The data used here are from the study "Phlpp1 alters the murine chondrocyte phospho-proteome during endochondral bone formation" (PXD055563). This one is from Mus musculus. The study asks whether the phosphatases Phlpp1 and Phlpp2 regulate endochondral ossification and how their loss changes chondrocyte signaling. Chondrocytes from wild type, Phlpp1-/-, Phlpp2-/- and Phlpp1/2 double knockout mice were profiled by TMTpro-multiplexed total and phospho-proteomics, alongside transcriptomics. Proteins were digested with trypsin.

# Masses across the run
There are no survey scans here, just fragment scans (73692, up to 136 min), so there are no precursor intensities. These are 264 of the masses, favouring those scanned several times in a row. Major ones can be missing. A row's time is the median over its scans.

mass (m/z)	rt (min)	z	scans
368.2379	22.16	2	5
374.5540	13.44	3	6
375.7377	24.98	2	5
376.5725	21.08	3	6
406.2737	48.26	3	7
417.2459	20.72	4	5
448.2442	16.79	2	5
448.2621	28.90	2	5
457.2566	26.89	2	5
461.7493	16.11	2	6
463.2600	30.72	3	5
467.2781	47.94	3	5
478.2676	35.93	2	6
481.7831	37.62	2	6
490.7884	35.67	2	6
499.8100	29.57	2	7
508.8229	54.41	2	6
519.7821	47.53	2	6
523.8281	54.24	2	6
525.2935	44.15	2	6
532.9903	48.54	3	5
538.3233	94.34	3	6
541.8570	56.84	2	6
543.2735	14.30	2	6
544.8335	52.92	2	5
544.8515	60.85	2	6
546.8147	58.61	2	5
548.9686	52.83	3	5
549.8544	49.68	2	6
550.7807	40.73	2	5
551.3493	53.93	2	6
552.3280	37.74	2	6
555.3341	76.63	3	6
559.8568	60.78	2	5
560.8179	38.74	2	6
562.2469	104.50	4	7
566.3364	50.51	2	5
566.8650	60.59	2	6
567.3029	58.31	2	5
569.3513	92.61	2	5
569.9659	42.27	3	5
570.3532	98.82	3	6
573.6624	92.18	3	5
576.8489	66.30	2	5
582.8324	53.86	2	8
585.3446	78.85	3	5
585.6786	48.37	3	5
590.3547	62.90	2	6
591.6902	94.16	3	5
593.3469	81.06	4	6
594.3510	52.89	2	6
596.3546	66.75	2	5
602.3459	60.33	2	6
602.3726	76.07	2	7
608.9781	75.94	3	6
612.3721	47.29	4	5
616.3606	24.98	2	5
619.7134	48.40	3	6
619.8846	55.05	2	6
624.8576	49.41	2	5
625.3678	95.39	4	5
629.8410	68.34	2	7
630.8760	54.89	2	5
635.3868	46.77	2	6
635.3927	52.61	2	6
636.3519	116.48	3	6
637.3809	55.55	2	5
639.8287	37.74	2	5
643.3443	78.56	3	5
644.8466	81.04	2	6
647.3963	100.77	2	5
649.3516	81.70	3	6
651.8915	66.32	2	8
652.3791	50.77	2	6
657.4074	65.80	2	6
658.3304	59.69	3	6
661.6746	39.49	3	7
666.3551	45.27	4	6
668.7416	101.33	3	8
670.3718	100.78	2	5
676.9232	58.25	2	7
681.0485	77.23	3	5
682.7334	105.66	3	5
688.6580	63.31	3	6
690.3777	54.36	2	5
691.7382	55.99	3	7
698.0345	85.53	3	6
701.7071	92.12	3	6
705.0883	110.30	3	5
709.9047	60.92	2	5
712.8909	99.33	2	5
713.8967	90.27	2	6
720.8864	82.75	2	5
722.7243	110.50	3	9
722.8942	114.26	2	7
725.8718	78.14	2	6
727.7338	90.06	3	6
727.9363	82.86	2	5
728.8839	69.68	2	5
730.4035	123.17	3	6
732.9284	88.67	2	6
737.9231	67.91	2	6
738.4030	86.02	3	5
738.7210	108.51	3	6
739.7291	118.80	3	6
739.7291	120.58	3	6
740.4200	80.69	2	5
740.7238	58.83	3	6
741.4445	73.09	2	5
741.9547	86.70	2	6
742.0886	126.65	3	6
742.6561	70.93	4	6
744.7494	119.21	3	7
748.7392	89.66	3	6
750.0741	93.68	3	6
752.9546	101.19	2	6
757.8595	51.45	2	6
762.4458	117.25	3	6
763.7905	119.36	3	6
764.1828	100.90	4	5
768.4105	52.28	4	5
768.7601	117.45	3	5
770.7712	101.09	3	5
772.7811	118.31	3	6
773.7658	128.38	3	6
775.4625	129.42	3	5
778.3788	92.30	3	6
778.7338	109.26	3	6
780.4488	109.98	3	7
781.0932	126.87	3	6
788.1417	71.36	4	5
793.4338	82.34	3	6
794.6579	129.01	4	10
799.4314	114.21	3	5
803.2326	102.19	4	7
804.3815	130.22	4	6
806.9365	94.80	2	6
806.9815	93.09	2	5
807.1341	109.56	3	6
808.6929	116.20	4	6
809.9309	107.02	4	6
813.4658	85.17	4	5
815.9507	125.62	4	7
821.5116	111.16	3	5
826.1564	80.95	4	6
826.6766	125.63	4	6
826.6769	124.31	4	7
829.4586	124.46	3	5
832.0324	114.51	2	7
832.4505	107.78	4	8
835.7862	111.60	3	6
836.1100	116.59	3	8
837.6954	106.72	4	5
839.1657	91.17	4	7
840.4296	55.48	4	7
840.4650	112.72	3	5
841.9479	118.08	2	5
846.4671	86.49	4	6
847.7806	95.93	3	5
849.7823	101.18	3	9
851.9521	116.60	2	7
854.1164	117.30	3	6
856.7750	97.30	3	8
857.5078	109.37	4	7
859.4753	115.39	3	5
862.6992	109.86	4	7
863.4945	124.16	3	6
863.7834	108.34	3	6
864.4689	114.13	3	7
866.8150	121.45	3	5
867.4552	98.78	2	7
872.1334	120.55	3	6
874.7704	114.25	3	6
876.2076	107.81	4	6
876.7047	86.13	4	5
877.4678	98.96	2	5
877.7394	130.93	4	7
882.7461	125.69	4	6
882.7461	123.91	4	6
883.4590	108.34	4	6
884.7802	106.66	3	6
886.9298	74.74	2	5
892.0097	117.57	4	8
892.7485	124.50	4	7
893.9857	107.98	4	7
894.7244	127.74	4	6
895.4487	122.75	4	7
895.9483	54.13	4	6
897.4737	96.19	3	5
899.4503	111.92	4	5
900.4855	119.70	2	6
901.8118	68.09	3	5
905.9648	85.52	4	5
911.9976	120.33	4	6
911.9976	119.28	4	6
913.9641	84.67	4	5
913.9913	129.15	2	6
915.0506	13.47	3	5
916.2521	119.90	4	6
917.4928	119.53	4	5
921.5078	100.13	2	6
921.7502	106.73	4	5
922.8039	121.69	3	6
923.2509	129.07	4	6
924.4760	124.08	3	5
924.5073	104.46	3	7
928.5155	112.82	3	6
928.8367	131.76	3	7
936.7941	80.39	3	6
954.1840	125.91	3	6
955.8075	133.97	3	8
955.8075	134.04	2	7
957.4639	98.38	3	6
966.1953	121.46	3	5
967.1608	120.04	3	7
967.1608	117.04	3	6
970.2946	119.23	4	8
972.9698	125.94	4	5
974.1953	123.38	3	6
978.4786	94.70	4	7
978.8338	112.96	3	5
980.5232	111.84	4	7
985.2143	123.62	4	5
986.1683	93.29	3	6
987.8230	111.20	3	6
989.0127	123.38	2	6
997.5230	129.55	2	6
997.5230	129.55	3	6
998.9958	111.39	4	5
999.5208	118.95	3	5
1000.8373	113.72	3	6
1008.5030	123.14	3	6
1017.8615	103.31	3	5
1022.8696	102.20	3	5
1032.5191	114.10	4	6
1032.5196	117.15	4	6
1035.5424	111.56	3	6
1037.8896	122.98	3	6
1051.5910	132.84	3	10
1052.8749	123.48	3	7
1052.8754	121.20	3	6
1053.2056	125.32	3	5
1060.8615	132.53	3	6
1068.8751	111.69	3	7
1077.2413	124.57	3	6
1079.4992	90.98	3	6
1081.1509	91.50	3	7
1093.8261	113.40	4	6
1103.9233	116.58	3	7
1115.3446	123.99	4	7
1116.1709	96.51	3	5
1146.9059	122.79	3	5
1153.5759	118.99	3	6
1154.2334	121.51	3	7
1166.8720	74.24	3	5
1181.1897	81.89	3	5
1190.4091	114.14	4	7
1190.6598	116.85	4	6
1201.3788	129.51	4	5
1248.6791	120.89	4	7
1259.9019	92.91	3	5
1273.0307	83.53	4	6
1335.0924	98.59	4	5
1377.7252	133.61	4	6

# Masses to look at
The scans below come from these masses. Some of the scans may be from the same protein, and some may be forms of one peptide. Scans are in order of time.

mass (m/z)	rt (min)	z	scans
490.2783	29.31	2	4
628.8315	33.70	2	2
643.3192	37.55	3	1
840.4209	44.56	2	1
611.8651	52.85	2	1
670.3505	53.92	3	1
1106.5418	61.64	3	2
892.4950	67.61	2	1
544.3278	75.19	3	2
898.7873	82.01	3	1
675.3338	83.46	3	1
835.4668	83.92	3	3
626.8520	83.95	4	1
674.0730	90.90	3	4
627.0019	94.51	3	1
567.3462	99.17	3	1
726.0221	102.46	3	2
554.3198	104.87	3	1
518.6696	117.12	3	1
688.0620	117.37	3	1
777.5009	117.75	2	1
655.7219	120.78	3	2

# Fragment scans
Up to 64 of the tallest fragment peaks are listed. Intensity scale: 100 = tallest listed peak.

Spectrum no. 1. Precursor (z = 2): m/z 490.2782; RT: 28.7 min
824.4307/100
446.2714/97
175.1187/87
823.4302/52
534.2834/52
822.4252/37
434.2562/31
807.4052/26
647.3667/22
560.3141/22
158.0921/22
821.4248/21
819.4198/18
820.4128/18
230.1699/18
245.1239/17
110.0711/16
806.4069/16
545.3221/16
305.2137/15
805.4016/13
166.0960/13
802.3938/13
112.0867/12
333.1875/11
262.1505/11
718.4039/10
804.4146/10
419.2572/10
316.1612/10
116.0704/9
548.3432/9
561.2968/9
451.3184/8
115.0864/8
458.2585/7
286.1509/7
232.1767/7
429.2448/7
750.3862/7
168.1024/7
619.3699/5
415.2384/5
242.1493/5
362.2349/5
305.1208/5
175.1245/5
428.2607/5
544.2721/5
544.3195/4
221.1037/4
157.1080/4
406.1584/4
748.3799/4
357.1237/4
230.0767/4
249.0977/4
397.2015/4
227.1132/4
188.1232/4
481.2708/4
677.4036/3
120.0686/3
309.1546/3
Proposed sequence: [+304.2071]-GGDLGTR
ID confidence: 0.90
Annotated peaks: 446.2714 y4+, 175.1187 y1+, 534.2834 b3+, 647.3667 b4+, 158.0921 y1-NH3+, 305.2137 cleaved tag, 112.0867 Imm-R-NH3, 333.1875 y3+, 419.2572 b2+, 316.1612 y3-NH3+, 561.2968 y5+, 429.2448 y4-NH3+, 619.3699 a4+, 362.2349 b1+, 428.2607 y4-H2O+, 544.2721 y5-NH3+, 157.1080 y1-H2O+, 481.2708 prec-H2O++

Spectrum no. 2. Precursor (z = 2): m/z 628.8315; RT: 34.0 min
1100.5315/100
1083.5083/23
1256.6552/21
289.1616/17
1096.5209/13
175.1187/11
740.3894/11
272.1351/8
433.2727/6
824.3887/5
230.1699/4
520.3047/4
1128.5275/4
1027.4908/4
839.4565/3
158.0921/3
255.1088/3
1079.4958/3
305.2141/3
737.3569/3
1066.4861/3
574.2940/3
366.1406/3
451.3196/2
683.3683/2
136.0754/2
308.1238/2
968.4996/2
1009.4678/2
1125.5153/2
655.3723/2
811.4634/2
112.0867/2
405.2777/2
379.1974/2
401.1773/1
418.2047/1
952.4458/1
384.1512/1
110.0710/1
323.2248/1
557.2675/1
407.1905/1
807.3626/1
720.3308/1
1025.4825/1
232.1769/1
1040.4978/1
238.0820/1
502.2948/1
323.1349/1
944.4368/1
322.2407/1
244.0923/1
Proposed sequence: [+304.2071]-QSYGVENR
ID confidence: 0.99
Annotated peaks: 1256.6552 prec+, 289.1616 y2+, 175.1187 y1+, 740.3894 b4+, 272.1351 y2-NH3+, 433.2727 b1+, 824.3887 y7+, 520.3047 b2+, 839.4565 b5+, 158.0921 y1-NH3+, 305.2141 cleaved tag, 737.3569 y6+, 574.2940 y5+, 683.3683 b3+, 136.0754 Imm-Y, 308.1238 internal-SYG, 968.4996 b6+, 655.3723 a3+, 811.4634 a5+, 112.0867 Imm-R-NH3, 405.2777 a1+, 401.1773 y3-NH3+, 418.2047 y3+, 557.2675 y5-NH3+, 407.1905 internal-SYGV, 807.3626 y7-NH3+, 720.3308 y6-NH3+, 502.2948 b2-H2O+

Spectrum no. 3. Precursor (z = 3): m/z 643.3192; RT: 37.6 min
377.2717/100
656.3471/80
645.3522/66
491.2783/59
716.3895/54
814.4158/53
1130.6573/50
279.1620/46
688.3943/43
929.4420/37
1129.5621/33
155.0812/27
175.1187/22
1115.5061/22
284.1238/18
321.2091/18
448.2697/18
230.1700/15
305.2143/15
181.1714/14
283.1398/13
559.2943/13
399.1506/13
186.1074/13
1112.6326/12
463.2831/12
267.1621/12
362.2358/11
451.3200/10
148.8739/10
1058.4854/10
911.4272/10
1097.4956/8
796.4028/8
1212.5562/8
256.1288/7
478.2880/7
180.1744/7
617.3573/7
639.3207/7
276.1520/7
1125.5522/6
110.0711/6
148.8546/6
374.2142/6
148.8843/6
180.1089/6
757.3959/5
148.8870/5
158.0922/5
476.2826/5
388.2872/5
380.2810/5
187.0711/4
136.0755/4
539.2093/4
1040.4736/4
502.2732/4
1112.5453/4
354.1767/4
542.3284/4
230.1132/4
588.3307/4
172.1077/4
Proposed sequence: [+304.2071]-GEPGAPGEN[+0.9840]GTPGQAGAR
ID confidence: 0.99
Annotated peaks: 656.3471 y7+, 645.3522 b4+, 491.2783 b2+, 716.3895 b5+, 814.4158 y9+, 688.3943 a5+, 929.4420 y10+, 155.0812 internal-PG, 175.1187 y1+, 1115.5061 y12+, 284.1238 internal-EPG, 305.2143 cleaved tag, 283.1398 internal-PGQ, 559.2943 y6+, 399.1506 internal-PGEN[+0.9840], 463.2831 a2+, 362.2358 b1+, 1058.4854 y11+, 911.4272 y10-H2O+, 796.4028 y9-H2O+, 1212.5562 y13+, 256.1288 internal-GTP, 617.3573 a4+, 639.3207 y7-NH3+, 374.2142 y4+, 757.3959 y8+, 158.0922 y1-NH3+, 187.0711 internal-GE, 1040.4736 y11-H2O+, 502.2732 y5+, 354.1767 internal-PGQA, 588.3307 b3+

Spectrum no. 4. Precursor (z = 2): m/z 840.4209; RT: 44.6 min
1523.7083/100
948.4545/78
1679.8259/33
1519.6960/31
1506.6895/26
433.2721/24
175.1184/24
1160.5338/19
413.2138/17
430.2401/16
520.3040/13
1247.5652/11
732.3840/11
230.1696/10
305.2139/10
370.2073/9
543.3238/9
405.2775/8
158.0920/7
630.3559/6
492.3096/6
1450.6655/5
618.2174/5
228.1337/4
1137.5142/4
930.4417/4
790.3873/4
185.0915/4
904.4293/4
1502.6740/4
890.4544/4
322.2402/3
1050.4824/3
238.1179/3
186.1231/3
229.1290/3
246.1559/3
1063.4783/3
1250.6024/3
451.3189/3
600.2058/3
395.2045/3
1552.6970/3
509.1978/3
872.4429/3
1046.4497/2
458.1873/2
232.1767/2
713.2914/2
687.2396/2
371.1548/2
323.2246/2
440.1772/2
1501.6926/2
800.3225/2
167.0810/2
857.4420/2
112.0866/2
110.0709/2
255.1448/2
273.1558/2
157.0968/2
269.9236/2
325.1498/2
Proposed sequence: [+304.2071]-QSPDGTC[+57.0215]SLPSAR
ID confidence: 0.99
Annotated peaks: 948.4545 y9+, 1679.8259 prec+, 433.2721 b1+, 175.1184 y1+, 1160.5338 y11+, 413.2138 y4-NH3+, 430.2401 y4+, 520.3040 b2+, 1247.5652 y12+, 732.3840 b4+, 305.2139 cleaved tag, 543.3238 y5+, 405.2775 a1+, 158.0920 y1-NH3+, 630.3559 y6+, 492.3096 a2+, 618.2174 internal-PDGTC[+57.0215]S, 1137.5142 b8+, 930.4417 y9-H2O+, 790.3873 y7+, 185.0915 internal-SP, 890.4544 b6+, 1050.4824 b7+, 229.1290 y2-NH3+, 246.1559 y2+, 1063.4783 y10+, 1250.6024 b9+, 872.4429 b6-H2O+, 1046.4497 y10-NH3+, 371.1548 internal-PDGT, 167.0810 internal-SP-H2O, 112.0866 Imm-R-NH3, 157.0968 internal-SP-CO

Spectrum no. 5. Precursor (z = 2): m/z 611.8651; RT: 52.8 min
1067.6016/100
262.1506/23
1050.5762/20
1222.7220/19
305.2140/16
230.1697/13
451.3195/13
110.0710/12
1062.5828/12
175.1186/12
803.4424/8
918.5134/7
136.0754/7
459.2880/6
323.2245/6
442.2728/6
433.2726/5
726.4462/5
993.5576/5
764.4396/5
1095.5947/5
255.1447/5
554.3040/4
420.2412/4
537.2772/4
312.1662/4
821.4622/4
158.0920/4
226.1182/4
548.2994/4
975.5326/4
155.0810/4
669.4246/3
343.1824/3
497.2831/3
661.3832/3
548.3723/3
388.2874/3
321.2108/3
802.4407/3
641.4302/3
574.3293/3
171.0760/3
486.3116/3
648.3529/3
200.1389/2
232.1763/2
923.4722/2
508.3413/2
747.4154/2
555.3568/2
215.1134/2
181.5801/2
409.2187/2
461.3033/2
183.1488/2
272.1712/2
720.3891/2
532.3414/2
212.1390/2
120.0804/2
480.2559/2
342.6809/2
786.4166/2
Proposed sequence: [+304.2071]-PGPIGPAGPR
ID confidence: 0.99
Annotated peaks: 1222.7220 prec+, 305.2140 cleaved tag, 175.1186 y1+, 459.2880 b2+, 726.4462 b5+, 764.4396 y8+, 255.1447 y2-NH3+, 554.3040 y6+, 537.2772 y6-NH3+, 312.1662 y3-NH3+, 821.4622 y9+, 158.0920 y1-NH3+, 669.4246 b4+, 497.2831 y5+, 641.4302 a4+, 747.4154 y8-NH3+, 272.1712 y2+, 480.2559 y5-NH3+

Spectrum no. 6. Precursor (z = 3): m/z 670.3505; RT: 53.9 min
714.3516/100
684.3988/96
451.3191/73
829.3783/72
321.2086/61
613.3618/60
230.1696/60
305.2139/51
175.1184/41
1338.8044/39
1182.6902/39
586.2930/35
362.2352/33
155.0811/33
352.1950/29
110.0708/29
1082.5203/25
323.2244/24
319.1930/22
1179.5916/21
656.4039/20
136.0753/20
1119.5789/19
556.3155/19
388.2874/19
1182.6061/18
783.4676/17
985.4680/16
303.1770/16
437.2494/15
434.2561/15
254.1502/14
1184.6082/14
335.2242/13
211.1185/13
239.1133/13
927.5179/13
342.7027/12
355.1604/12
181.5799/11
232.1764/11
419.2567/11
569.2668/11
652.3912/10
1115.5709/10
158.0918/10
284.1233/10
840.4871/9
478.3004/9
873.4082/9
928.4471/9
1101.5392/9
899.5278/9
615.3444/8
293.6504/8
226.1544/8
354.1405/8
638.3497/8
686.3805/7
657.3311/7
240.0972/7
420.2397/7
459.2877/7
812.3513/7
Proposed sequence: [+304.2071]-GPPGAVGSPGVN[+0.9840]GAPGEAGR
ID confidence: 0.99
Annotated peaks: 714.3516 y8+, 684.3988 b5+, 829.3783 y9+, 613.3618 b4+, 305.2139 cleaved tag, 175.1184 y1+, 586.2930 y6+, 362.2352 b1+, 155.0811 internal-PG, 1082.5203 y12+, 656.4039 a5+, 783.4676 b6+, 985.4680 y11+, 303.1770 y3+, 254.1502 internal-PGV, 927.5179 b8+, 355.1604 internal-APGE, 569.2668 y6-NH3+, 158.0918 y1-NH3+, 284.1233 internal-PGE, 840.4871 b7+, 928.4471 y10+, 899.5278 a8+, 293.6504 y6++, 657.3311 y7+, 459.2877 b2+, 812.3513 y9-NH3+

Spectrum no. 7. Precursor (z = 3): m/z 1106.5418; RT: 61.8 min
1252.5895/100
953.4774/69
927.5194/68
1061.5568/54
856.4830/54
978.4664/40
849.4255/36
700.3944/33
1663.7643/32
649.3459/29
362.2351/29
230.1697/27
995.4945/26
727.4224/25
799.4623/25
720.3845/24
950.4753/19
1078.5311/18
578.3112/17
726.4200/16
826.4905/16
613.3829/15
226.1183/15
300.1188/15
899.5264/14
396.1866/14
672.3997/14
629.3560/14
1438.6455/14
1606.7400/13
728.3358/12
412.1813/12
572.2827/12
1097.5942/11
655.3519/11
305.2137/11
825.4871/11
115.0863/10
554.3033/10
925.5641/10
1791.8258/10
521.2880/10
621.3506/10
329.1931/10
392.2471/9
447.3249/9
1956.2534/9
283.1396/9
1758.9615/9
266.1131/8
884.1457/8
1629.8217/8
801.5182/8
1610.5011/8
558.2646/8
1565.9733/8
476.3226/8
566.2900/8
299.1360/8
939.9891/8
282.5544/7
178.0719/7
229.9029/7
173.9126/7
Proposed sequence: [+304.2071]-GPP[+15.9949]GAVGAP[+15.9949]GPQGFQGPAGEP[+15.9949]GEP[+15.9949]GQTGPAGPR
ID confidence: 0.70
Annotated peaks: 1252.5895 y13+, 953.4774 y10+, 927.5194 b8+, 856.4830 b7+, 700.3944 b5+, 1663.7643 y18+, 362.2351 b1+, 799.4623 b6+, 226.1183 internal-PQ, 300.1188 internal-GEP[+15.9949], 899.5264 a8+, 396.1866 internal-P[+15.9949]GPQ, 672.3997 a5+, 629.3560 b4+, 1438.6455 y15+, 1606.7400 y17+, 1097.5942 b10+, 655.3519 y7+, 305.2137 cleaved tag, 554.3033 y6+, 1791.8258 y19+, 329.1931 y3+, 283.1396 internal-GPQ, 558.2646 internal-PQGFQ, 299.1360 internal-P[+15.9949]GQ

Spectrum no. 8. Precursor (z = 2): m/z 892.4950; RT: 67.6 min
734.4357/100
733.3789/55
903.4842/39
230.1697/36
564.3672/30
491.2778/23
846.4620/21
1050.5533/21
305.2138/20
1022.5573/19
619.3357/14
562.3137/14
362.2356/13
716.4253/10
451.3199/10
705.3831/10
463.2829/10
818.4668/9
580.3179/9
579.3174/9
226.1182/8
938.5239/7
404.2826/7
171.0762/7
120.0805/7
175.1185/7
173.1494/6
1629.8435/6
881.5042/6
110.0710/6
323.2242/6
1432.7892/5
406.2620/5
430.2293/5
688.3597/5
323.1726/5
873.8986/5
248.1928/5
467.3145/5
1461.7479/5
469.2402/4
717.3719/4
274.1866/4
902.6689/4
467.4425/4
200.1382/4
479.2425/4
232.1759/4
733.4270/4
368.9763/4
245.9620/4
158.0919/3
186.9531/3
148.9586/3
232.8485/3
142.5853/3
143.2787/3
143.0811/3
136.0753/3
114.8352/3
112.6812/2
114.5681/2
Proposed sequence: [+304.2071]-GEAGNIGFP[+15.9949]GP[+15.9949]K[+304.2071]
ID confidence: 0.75
Annotated peaks: 734.4357 y4+, 733.3789 b5+, 903.4842 b7+, 564.3672 y2+, 491.2778 b2+, 846.4620 b6+, 1050.5533 b8+, 305.2138 cleaved tag, 1022.5573 a8+, 619.3357 b4+, 562.3137 b3+, 362.2356 b1+, 716.4253 y4-H2O+, 451.3199 y1+, 705.3831 a5+, 463.2829 a2+, 818.4668 a6+, 938.5239 y6+, 171.0762 internal-P[+15.9949]G, 120.0805 Imm-F, 881.5042 y5+, 143.0811 internal-P[+15.9949]G-CO

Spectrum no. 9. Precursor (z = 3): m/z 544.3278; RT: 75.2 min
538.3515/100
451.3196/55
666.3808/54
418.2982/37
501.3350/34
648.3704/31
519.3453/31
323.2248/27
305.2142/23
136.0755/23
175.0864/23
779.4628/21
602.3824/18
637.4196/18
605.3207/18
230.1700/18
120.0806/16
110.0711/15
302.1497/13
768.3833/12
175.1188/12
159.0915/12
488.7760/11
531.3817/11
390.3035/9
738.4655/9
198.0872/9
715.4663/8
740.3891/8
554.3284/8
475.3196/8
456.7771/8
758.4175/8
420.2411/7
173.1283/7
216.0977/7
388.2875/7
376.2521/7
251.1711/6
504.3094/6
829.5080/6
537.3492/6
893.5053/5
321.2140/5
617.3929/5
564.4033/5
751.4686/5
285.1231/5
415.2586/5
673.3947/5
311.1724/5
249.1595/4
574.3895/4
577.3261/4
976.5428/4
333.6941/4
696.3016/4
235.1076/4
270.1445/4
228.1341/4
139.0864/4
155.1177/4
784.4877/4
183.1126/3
Proposed sequence: [+304.2071]-LTM[+15.9949]LNTVSK[+304.2071]
ID confidence: 0.99
Annotated peaks: 538.3515 y2+, 451.3196 y1+, 666.3808 b3+, 418.2982 b1+, 501.3350 b2-H2O+, 648.3704 b3-H2O+, 519.3453 b2+, 305.2142 cleaved tag, 779.4628 b4+, 602.3824 b3-CH4SO+, 637.4196 y3+, 390.3035 a1+, 738.4655 y4+, 198.0872 internal-NT-H2O, 715.4663 b4-CH4SO+, 216.0977 internal-NT, 829.5080 b5-CH4SO+, 893.5053 b5+, 751.4686 a4+, 976.5428 b6-H2O+, 228.1341 internal-LN

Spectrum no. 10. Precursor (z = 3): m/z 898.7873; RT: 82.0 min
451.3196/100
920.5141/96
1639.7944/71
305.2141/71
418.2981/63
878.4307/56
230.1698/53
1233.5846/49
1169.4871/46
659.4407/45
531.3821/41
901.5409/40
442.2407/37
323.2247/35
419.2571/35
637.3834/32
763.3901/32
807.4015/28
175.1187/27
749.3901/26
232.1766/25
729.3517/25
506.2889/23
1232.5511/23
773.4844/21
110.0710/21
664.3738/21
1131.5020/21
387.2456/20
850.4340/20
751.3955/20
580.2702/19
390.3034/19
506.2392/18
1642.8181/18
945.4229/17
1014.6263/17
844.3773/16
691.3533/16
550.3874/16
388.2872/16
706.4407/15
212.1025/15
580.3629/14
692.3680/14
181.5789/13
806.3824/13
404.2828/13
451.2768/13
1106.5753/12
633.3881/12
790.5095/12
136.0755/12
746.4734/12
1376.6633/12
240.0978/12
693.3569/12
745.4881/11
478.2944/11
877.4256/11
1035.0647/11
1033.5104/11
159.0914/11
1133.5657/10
Proposed sequence: [+304.2071]-LLQNQIQQQTWTDEGTPSM[+15.9949]R
ID confidence: 0.90
Annotated peaks: 305.2141 cleaved tag, 418.2981 b1+, 659.4407 b3+, 531.3821 b2+, 901.5409 b5+, 442.2407 y4-CH4SO+, 175.1187 y1+, 729.3517 y7-CH4SO+, 1232.5511 y11-CH4SO+, 773.4844 b4+, 1131.5020 y10-CH4SO+, 390.3034 a1+, 506.2392 y4+, 945.4229 y9-CH4SO+, 1014.6263 b6+, 844.3773 y8-CH4SO+, 745.4881 a4+, 159.0914 Imm-W
Probably co-isolated: [+304.2071]-NSWGEPWGEK[+304.2071] (2+, m/z 899.47): 451.3196 y1+, 506.2889 b2+, 580.3629 y2+, 637.3834 y3+, 692.3680 b3+, 749.3901 b4+, 878.4307 b5+, 920.5141 y5+, 1106.5753 y7+

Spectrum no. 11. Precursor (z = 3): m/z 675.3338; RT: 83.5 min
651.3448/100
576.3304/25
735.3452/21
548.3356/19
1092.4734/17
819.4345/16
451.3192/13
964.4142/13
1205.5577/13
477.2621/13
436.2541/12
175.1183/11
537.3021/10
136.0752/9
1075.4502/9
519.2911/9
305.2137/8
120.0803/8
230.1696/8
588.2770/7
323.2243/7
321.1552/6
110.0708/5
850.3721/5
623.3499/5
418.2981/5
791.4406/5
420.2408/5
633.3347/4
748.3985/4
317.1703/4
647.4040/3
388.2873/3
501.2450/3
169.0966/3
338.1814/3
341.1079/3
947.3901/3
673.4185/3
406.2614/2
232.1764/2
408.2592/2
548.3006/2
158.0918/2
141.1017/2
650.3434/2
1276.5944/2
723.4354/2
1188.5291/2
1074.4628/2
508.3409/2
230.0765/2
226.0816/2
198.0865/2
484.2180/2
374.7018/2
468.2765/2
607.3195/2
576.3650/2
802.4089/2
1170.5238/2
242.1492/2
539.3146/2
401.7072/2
Proposed sequence: [+304.2071]-MTNPAIQNDFSYYR
ID confidence: 0.99
Annotated peaks: 651.3448 b3+, 735.3452 y5+, 1092.4734 y8+, 819.4345 b5+, 964.4142 y7+, 1205.5577 y9+, 436.2541 b1+, 175.1183 y1+, 537.3021 b2+, 136.0752 Imm-Y, 1075.4502 y8-NH3+, 519.2911 b2-H2O+, 305.2137 cleaved tag, 120.0803 Imm-F, 588.2770 y4+, 321.1552 y2-NH3+, 850.3721 y6+, 623.3499 a3+, 791.4406 a5+, 633.3347 b3-H2O+, 748.3985 b4+, 501.2450 y3+, 169.0966 internal-PA, 338.1814 y2+, 947.3901 y7-NH3+, 408.2592 a1+, 158.0918 y1-NH3+, 141.1017 internal-PA-CO, 1276.5944 y10+, 1188.5291 y9-NH3+, 1074.4628 y8-H2O+, 230.0765 internal-ND, 484.2180 y3-NH3+, 802.4089 b5-NH3+, 242.1492 internal-IQ

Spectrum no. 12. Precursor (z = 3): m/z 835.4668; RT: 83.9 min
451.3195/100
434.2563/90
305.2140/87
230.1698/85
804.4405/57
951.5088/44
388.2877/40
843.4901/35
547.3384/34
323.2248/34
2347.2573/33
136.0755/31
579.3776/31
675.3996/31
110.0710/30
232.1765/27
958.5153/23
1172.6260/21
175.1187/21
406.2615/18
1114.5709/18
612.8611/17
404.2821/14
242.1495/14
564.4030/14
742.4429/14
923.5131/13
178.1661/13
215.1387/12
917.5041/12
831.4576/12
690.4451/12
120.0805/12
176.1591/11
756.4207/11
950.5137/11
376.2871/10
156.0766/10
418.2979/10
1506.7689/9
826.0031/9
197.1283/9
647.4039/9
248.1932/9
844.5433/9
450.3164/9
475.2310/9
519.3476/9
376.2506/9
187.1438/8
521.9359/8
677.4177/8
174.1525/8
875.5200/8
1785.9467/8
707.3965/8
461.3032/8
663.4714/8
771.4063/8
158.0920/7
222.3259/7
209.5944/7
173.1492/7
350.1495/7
Proposed sequence: [+304.2071]-ELQEFYK[+304.2071]DTYQK[+304.2071]
ID confidence: 0.99
Annotated peaks: 451.3195 y1+, 434.2563 b1+, 305.2140 cleaved tag, 804.4405 b4+, 951.5088 b5+, 843.4901 y4+, 547.3384 b2+, 136.0755 Imm-Y, 579.3776 y2+, 675.3996 b3+, 958.5153 y5+, 406.2615 a1+, 1114.5709 b6+, 242.1495 internal-LQ, 742.4429 y3+, 923.5131 a5+, 831.4576 b8++, 120.0805 Imm-F, 647.4039 a3+, 519.3476 a2+

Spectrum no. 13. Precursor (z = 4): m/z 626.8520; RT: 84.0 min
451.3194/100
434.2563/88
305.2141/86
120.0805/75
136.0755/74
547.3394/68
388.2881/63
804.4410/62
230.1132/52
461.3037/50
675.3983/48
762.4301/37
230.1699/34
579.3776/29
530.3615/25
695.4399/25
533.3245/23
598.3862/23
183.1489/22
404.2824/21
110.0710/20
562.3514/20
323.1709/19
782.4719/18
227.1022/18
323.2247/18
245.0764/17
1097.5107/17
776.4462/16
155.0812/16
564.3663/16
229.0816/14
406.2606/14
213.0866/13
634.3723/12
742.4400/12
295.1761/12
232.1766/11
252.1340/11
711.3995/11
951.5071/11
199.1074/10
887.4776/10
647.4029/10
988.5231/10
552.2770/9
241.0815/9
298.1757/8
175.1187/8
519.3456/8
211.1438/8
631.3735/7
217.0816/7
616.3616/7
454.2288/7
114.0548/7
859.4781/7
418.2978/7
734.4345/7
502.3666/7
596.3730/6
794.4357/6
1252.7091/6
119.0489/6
Same neutral mass as scan 12, in a different charge state and at about the same time. Recurring here: that scan's b1+, b2+, b3+, b4+, b5+, y1+, y2+ and y3+.
Proposed sequence: [+304.2071]-ELQEFYK[+304.2071]DTYQK[+304.2071]
ID confidence: 0.99
Annotated peaks: 451.3194 y1+, 434.2563 b1+, 305.2141 cleaved tag, 120.0805 Imm-F, 136.0755 Imm-Y, 547.3394 b2+, 804.4410 b4+, 675.3983 b3+, 579.3776 y2+, 562.3514 y2-NH3+, 776.4462 a4+, 406.2606 a1+, 742.4400 y3+, 711.3995 internal-YK[+304.2071]D, 951.5071 b5+, 647.4029 a3+, 519.3456 a2+, 217.0816 internal-DT, 596.3730 internal-YK[+304.2071]

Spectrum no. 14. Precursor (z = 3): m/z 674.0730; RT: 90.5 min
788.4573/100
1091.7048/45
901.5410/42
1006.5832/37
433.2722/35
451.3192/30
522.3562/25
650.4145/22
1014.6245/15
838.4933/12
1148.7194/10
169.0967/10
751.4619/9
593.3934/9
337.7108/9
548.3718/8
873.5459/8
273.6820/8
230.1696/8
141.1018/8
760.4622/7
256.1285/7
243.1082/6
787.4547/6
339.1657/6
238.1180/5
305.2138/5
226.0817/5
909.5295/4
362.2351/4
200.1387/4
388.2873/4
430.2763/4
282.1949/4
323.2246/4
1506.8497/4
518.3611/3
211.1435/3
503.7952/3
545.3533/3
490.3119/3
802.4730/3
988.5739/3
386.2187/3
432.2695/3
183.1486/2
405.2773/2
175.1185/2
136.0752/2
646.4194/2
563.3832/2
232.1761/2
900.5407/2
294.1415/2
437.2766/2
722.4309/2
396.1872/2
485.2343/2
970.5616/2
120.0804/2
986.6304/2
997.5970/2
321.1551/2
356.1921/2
Proposed sequence: none found

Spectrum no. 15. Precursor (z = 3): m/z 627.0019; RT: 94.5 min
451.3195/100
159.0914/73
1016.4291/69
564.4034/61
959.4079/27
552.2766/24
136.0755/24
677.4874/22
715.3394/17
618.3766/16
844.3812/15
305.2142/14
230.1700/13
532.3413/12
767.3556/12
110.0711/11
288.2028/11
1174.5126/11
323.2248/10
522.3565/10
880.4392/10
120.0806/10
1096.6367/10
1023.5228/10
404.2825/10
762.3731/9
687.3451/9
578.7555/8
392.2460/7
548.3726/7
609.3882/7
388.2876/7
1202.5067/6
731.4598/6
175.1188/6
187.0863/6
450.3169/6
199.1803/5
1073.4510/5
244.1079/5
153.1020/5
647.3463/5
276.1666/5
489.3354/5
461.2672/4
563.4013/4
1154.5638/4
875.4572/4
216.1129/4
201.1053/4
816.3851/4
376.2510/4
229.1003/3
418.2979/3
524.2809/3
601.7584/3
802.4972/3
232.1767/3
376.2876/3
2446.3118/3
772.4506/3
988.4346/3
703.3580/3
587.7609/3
Proposed sequence: [+304.2071]-SC[+57.0215]YEDGWLIK[+304.2071]
ID confidence: 0.99
Annotated peaks: 451.3195 y1+, 159.0914 Imm-W, 1016.4291 b6+, 564.4034 y2+, 959.4079 b5+, 552.2766 b2+, 136.0755 Imm-Y, 677.4874 y3+, 715.3394 b3+, 844.3812 b4+, 305.2142 cleaved tag, 1174.5126 a7+, 687.3451 a3+, 392.2460 b1+, 1202.5067 b7+, 244.1079 internal-GW, 216.1129 internal-GW-CO, 816.3851 a4+, 524.2809 a2+, 988.4346 a6+

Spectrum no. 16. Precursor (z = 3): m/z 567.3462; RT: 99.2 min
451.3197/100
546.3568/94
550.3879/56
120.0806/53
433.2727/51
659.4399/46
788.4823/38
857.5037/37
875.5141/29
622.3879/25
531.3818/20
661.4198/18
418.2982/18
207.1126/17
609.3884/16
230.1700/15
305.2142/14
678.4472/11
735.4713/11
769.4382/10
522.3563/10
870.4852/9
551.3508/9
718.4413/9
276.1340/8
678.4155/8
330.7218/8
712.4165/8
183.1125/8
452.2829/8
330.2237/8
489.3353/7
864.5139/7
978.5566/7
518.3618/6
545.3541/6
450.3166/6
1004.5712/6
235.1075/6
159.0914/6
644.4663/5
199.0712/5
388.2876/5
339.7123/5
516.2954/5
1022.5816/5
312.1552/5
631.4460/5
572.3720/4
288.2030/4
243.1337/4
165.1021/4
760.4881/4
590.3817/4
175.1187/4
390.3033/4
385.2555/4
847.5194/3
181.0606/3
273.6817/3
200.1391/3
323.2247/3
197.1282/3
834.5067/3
Proposed sequence: [+304.2071]-QLLESFQVK[+304.2071]
ID confidence: 0.99
Annotated peaks: 451.3197 y1+, 546.3568 b2+, 550.3879 y2+, 120.0806 Imm-F, 433.2727 b1+, 659.4399 b3+, 788.4823 b4+, 857.5037 b5-H2O+, 875.5141 b5+, 661.4198 y3-NH3+, 207.1126 internal-SF-CO, 305.2142 cleaved tag, 678.4472 y3+, 276.1340 internal-FQ, 518.3618 a2+, 1004.5712 b6-H2O+, 235.1075 internal-SF, 1022.5816 b6+, 631.4460 a3+, 243.1337 internal-LE, 760.4881 a4+, 847.5194 a5+

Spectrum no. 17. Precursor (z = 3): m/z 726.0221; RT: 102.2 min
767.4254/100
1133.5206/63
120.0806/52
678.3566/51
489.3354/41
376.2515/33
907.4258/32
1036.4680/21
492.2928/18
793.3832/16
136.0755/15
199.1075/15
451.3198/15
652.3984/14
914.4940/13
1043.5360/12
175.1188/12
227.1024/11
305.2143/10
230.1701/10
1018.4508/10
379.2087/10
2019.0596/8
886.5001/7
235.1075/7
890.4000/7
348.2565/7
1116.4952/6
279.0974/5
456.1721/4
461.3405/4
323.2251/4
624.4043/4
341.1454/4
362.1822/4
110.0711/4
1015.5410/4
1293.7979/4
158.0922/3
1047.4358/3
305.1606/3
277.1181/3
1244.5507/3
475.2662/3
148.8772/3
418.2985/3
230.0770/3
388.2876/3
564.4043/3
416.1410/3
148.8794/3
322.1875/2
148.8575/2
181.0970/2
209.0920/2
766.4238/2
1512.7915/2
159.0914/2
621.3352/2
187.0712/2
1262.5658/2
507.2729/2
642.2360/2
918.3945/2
Proposed sequence: [+304.2071]-ALYDFEPENDGELGFR
ID confidence: 0.99
Annotated peaks: 767.4254 b4+, 1133.5206 y10+, 120.0806 Imm-F, 678.3566 y6+, 489.3354 b2+, 376.2515 b1+, 907.4258 y8+, 1036.4680 y9+, 492.2928 y4+, 793.3832 y7+, 136.0755 Imm-Y, 199.1075 internal-EP-CO, 652.3984 b3+, 914.4940 b5+, 1043.5360 b6+, 175.1188 y1+, 227.1024 internal-EP, 305.2143 cleaved tag, 1018.4508 y9-H2O+, 379.2087 y3+, 886.5001 a5+, 890.4000 y8-NH3+, 348.2565 a1+, 1116.4952 y10-NH3+, 279.0974 internal-YD, 456.1721 internal-PEND, 461.3405 a2+, 624.4043 a3+, 341.1454 internal-PEN, 362.1822 y3-NH3+, 1015.5410 a6+, 158.0922 y1-NH3+, 305.1606 y2-NH3+, 277.1181 internal-FE, 1244.5507 y11-H2O+, 475.2662 y4-NH3+, 230.0770 internal-ND, 416.1410 internal-ENDG, 322.1875 y2+, 209.0920 internal-EP-H2O, 621.3352 y5+, 187.0712 internal-GE, 1262.5658 y11+, 642.2360 internal-PENDGE

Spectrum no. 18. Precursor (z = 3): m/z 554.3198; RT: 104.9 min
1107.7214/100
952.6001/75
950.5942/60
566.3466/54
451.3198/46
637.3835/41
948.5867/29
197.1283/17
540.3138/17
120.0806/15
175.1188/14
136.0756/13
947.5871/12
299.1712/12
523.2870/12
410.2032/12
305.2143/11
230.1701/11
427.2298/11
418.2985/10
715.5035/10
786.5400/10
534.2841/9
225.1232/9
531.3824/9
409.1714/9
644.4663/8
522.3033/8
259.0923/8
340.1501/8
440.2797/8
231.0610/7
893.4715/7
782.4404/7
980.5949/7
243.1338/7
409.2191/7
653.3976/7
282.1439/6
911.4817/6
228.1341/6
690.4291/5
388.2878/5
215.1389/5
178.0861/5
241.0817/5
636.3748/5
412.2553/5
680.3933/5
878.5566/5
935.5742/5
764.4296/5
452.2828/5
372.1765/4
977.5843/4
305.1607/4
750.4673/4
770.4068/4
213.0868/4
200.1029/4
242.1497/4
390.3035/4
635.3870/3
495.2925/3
Proposed sequence: QAVQILEELADK[+304.2071]
ID confidence: 0.99
Annotated peaks: 566.3466 y2+, 451.3198 y1+, 637.3835 y3+, 540.3138 b5+, 299.1712 b3+, 523.2870 b5-NH3+, 410.2032 b4-NH3+, 305.2143 cleaved tag, 427.2298 b4+, 522.3033 b5-H2O+, 893.4715 b8-H2O+, 782.4404 b7+, 409.2191 b4-H2O+, 653.3976 b6+, 282.1439 b3-NH3+, 911.4817 b8+, 636.3748 b6-NH3+, 412.2553 internal-AVQI, 764.4296 b7-H2O+, 372.1765 internal-LEE, 750.4673 y4+, 200.1029 b2+, 635.3870 b6-H2O+

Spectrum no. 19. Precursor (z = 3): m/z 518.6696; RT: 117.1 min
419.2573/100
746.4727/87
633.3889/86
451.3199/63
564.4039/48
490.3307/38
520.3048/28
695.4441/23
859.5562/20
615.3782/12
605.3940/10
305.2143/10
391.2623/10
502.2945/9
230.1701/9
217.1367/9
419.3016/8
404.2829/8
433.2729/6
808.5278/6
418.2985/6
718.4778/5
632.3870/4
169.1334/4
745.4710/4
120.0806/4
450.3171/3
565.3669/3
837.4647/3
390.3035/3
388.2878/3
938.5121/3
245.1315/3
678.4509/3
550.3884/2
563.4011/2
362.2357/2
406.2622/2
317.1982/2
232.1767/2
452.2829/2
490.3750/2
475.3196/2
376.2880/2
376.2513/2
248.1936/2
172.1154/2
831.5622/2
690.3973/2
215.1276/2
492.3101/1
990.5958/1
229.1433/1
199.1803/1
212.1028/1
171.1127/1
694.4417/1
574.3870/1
Proposed sequence: [+304.2071]-GASLLLMLK[+304.2071]
ID confidence: 0.99
Annotated peaks: 746.4727 b5+, 633.3889 b4+, 451.3199 y1+, 564.4039 y2+, 520.3048 b3+, 695.4441 y3+, 859.5562 b6+, 615.3782 b4-H2O+, 605.3940 a4+, 305.2143 cleaved tag, 502.2945 b3-H2O+, 217.1367 internal-LM-CO, 433.2729 b2+, 808.5278 y4+, 718.4778 a5+, 245.1315 internal-LM, 362.2357 b1+, 831.5622 a6+, 492.3101 a3+, 990.5958 b7+

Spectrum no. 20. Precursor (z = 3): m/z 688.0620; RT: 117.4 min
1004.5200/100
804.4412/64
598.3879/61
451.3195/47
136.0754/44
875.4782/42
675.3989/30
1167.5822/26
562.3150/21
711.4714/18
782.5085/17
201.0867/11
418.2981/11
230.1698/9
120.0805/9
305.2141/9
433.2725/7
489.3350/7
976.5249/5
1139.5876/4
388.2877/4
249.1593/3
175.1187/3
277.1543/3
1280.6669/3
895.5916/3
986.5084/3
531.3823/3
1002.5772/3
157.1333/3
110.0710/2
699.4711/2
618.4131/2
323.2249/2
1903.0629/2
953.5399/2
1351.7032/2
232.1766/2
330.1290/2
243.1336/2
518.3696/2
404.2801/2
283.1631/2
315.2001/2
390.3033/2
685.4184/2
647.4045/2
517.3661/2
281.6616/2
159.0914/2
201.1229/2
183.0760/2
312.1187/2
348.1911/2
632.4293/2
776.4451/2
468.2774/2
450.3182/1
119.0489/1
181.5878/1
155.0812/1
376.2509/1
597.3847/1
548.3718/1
Proposed sequence: [+304.2071]-QELEAEYLAIFK[+304.2071]
ID confidence: 0.99
Annotated peaks: 1004.5200 b6+, 804.4412 b4+, 598.3879 y2+, 451.3195 y1+, 136.0754 Imm-Y, 875.4782 b5+, 675.3989 b3+, 1167.5822 b7+, 562.3150 b2+, 711.4714 y3+, 782.5085 y4+, 201.0867 internal-EA, 120.0805 Imm-F, 305.2141 cleaved tag, 433.2725 b1+, 976.5249 a6+, 1139.5876 a7+, 249.1593 internal-YL-CO, 277.1543 internal-YL, 1280.6669 b8+, 895.5916 y5+, 986.5084 b6-H2O+, 1351.7032 b9+, 330.1290 internal-EAE, 243.1336 internal-EL, 647.4045 a3+, 183.0760 internal-EA-H2O, 312.1187 internal-EAE-H2O, 348.1911 internal-YLA, 776.4451 a4+

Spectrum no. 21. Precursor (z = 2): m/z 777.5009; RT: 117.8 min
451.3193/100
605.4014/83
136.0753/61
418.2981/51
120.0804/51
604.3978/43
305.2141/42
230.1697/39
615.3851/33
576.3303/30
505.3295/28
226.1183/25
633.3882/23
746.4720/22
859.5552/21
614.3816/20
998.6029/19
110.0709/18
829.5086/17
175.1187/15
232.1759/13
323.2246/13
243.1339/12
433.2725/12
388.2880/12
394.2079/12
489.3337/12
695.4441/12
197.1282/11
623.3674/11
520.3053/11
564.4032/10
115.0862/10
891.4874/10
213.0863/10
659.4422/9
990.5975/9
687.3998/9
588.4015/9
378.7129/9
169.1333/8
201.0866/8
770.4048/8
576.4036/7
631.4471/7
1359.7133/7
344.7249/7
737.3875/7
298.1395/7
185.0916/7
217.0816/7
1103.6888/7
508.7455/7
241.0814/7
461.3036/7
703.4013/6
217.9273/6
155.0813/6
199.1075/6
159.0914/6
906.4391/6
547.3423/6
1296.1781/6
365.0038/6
Same neutral mass as scan 19, in a different charge state. The peaks in common include scan 19's b3+, b4+, b5+, b6+, b7+, y1+, y2+ and y3+.
Proposed sequence: [+304.2071]-GASLLLMLK[+304.2071]
ID confidence: 0.99
Annotated peaks: 451.3193 y1+, 305.2141 cleaved tag, 633.3882 b4+, 746.4720 b5+, 859.5552 b6+, 433.2725 b2+, 695.4441 y3+, 520.3053 b3+, 564.4032 y2+, 990.5975 b7+, 1103.6888 b8+

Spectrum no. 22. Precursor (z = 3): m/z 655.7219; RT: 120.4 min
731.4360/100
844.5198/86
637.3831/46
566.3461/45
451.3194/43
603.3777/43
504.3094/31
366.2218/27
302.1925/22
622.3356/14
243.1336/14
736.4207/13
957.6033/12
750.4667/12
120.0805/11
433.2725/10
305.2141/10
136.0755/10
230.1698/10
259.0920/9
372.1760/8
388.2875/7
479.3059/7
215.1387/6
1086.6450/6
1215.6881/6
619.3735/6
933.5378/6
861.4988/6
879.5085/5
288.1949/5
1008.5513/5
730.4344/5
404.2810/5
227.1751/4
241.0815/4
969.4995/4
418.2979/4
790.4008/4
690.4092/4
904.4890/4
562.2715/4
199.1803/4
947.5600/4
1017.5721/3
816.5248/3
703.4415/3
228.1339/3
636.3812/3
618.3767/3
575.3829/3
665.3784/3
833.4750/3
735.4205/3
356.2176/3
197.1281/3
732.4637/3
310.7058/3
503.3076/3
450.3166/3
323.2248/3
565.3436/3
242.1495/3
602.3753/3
Relative to scan 18, this peptide measures about 304.21 Da heavier. The peaks in common include scan 18's y1+, y2+, y3+ and y4+. Shifted by that mass: that scan's b2+ to 504.3094, b3+ to 603.3777, b4+ to 731.4360, b5+ to 844.5198, b6+ to 957.6033.
Proposed sequence: [+304.2071]-QAVQILEELADK[+304.2071]
ID confidence: 0.99
Annotated peaks: 731.4360 b4+, 844.5198 b5+, 637.3831 y3+, 566.3461 y2+, 451.3194 y1+, 603.3777 b3+, 504.3094 b2+, 243.1336 internal-LE, 957.6033 b6+, 750.4667 y4+, 433.2725 b1+, 305.2141 cleaved tag, 259.0920 internal-EE, 372.1760 internal-LEE, 215.1387 internal-LE-CO, 1086.6450 b7+, 1215.6881 b8+, 619.3735 y3-H2O+, 861.4988 y5-H2O+, 879.5085 y5+, 1008.5513 y6+, 227.1751 internal-IL, 241.0815 internal-EE-H2O, 199.1803 internal-IL-CO, 816.5248 a5+, 703.4415 a4+, 228.1339 internal-VQ, 575.3829 a3+, 356.2176 internal-ILE, 242.1495 internal-QI

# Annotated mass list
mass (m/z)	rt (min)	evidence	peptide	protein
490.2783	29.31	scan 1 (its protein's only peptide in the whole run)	[+304.2071]-GGDLGTR	Grin2d (rests on one peptide)
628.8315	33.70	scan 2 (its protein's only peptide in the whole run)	[+304.2071]-QSYGVENR	Gprc5a (rests on one peptide)
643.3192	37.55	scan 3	[+304.2071]-GEPGAPGEN[+0.9840]GTPGQAGAR	Col1a2
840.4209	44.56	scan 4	[+304.2071]-QSPDGTC[+57.0215]SLPSAR	Lnpep
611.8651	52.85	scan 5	[+304.2071]-PGPIGPAGPR	Col1a2
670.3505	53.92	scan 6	[+304.2071]-GPPGAVGSPGVN[+0.9840]GAPGEAGR	Col1a2
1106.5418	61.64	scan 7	[+304.2071]-GPP[+15.9949]GAVGAP[+15.9949]GPQGFQGPAGEP[+15.9949]GEP[+15.9949]GQTGPAGPR (uncertain)	Col1a2, if the peptide is right
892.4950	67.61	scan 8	[+304.2071]-GEAGNIGFP[+15.9949]GP[+15.9949]K[+304.2071] (uncertain)	Col1a2, if the peptide is right
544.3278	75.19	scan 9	[+304.2071]-LTM[+15.9949]LNTVSK[+304.2071]	Sh3gl1
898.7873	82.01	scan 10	[+304.2071]-LLQNQIQQQTWTDEGTPSM[+15.9949]R	Lnpep
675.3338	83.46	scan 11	[+304.2071]-MTNPAIQNDFSYYR	Cyrib
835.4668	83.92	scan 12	[+304.2071]-ELQEFYK[+304.2071]DTYQK[+304.2071]	Cd9
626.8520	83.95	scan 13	[+304.2071]-ELQEFYK[+304.2071]DTYQK[+304.2071]	Cd9
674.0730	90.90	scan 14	not assigned	-
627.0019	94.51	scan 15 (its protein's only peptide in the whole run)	[+304.2071]-SC[+57.0215]YEDGWLIK[+304.2071]	Gcsh (rests on one peptide)
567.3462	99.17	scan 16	[+304.2071]-QLLESFQVK[+304.2071]	Cd9
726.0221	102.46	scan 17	[+304.2071]-ALYDFEPENDGELGFR	Sh3gl1
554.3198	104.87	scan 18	QAVQILEELADK[+304.2071]	Sh3gl1
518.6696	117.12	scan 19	[+304.2071]-GASLLLMLK[+304.2071]	Lnpep
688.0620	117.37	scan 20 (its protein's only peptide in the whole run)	[+304.2071]-QELEAEYLAIFK[+304.2071]	Snx6 (or a close relative) (rests on one peptide)
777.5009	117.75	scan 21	[+304.2071]-GASLLLMLK[+304.2071]	Lnpep
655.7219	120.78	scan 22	[+304.2071]-QAVQILEELADK[+304.2071]	Sh3gl1

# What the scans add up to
- Scans 3, 5 and 6: 3 peptides of Collagen alpha-2(I) chain (Col1a2, Q01149). These scans cover residues 205-222, 483-492 and 913-932 of its 1372 residues. Scans 7 and 8 may belong here too.
- Scans 4, 10, 19 and 21: 3 peptides of Leucyl-cystinyl aminopeptidase (Lnpep, Q8C129). These scans cover residues 97-109, 552-560 and 798-817 of its 1025 residues.
- Scans 9, 17, 18 and 22: 3 peptides of Endophilin-A2 (Sh3gl1, Q62419). These scans cover residues 68-76, 228-239 and 313-328 of its 368 residues.
- Scans 12, 13 and 16: 2 peptides of CD9 antigen (Cd9, P40240). These scans cover residues 118-129 and 169-177 of its 226 residues.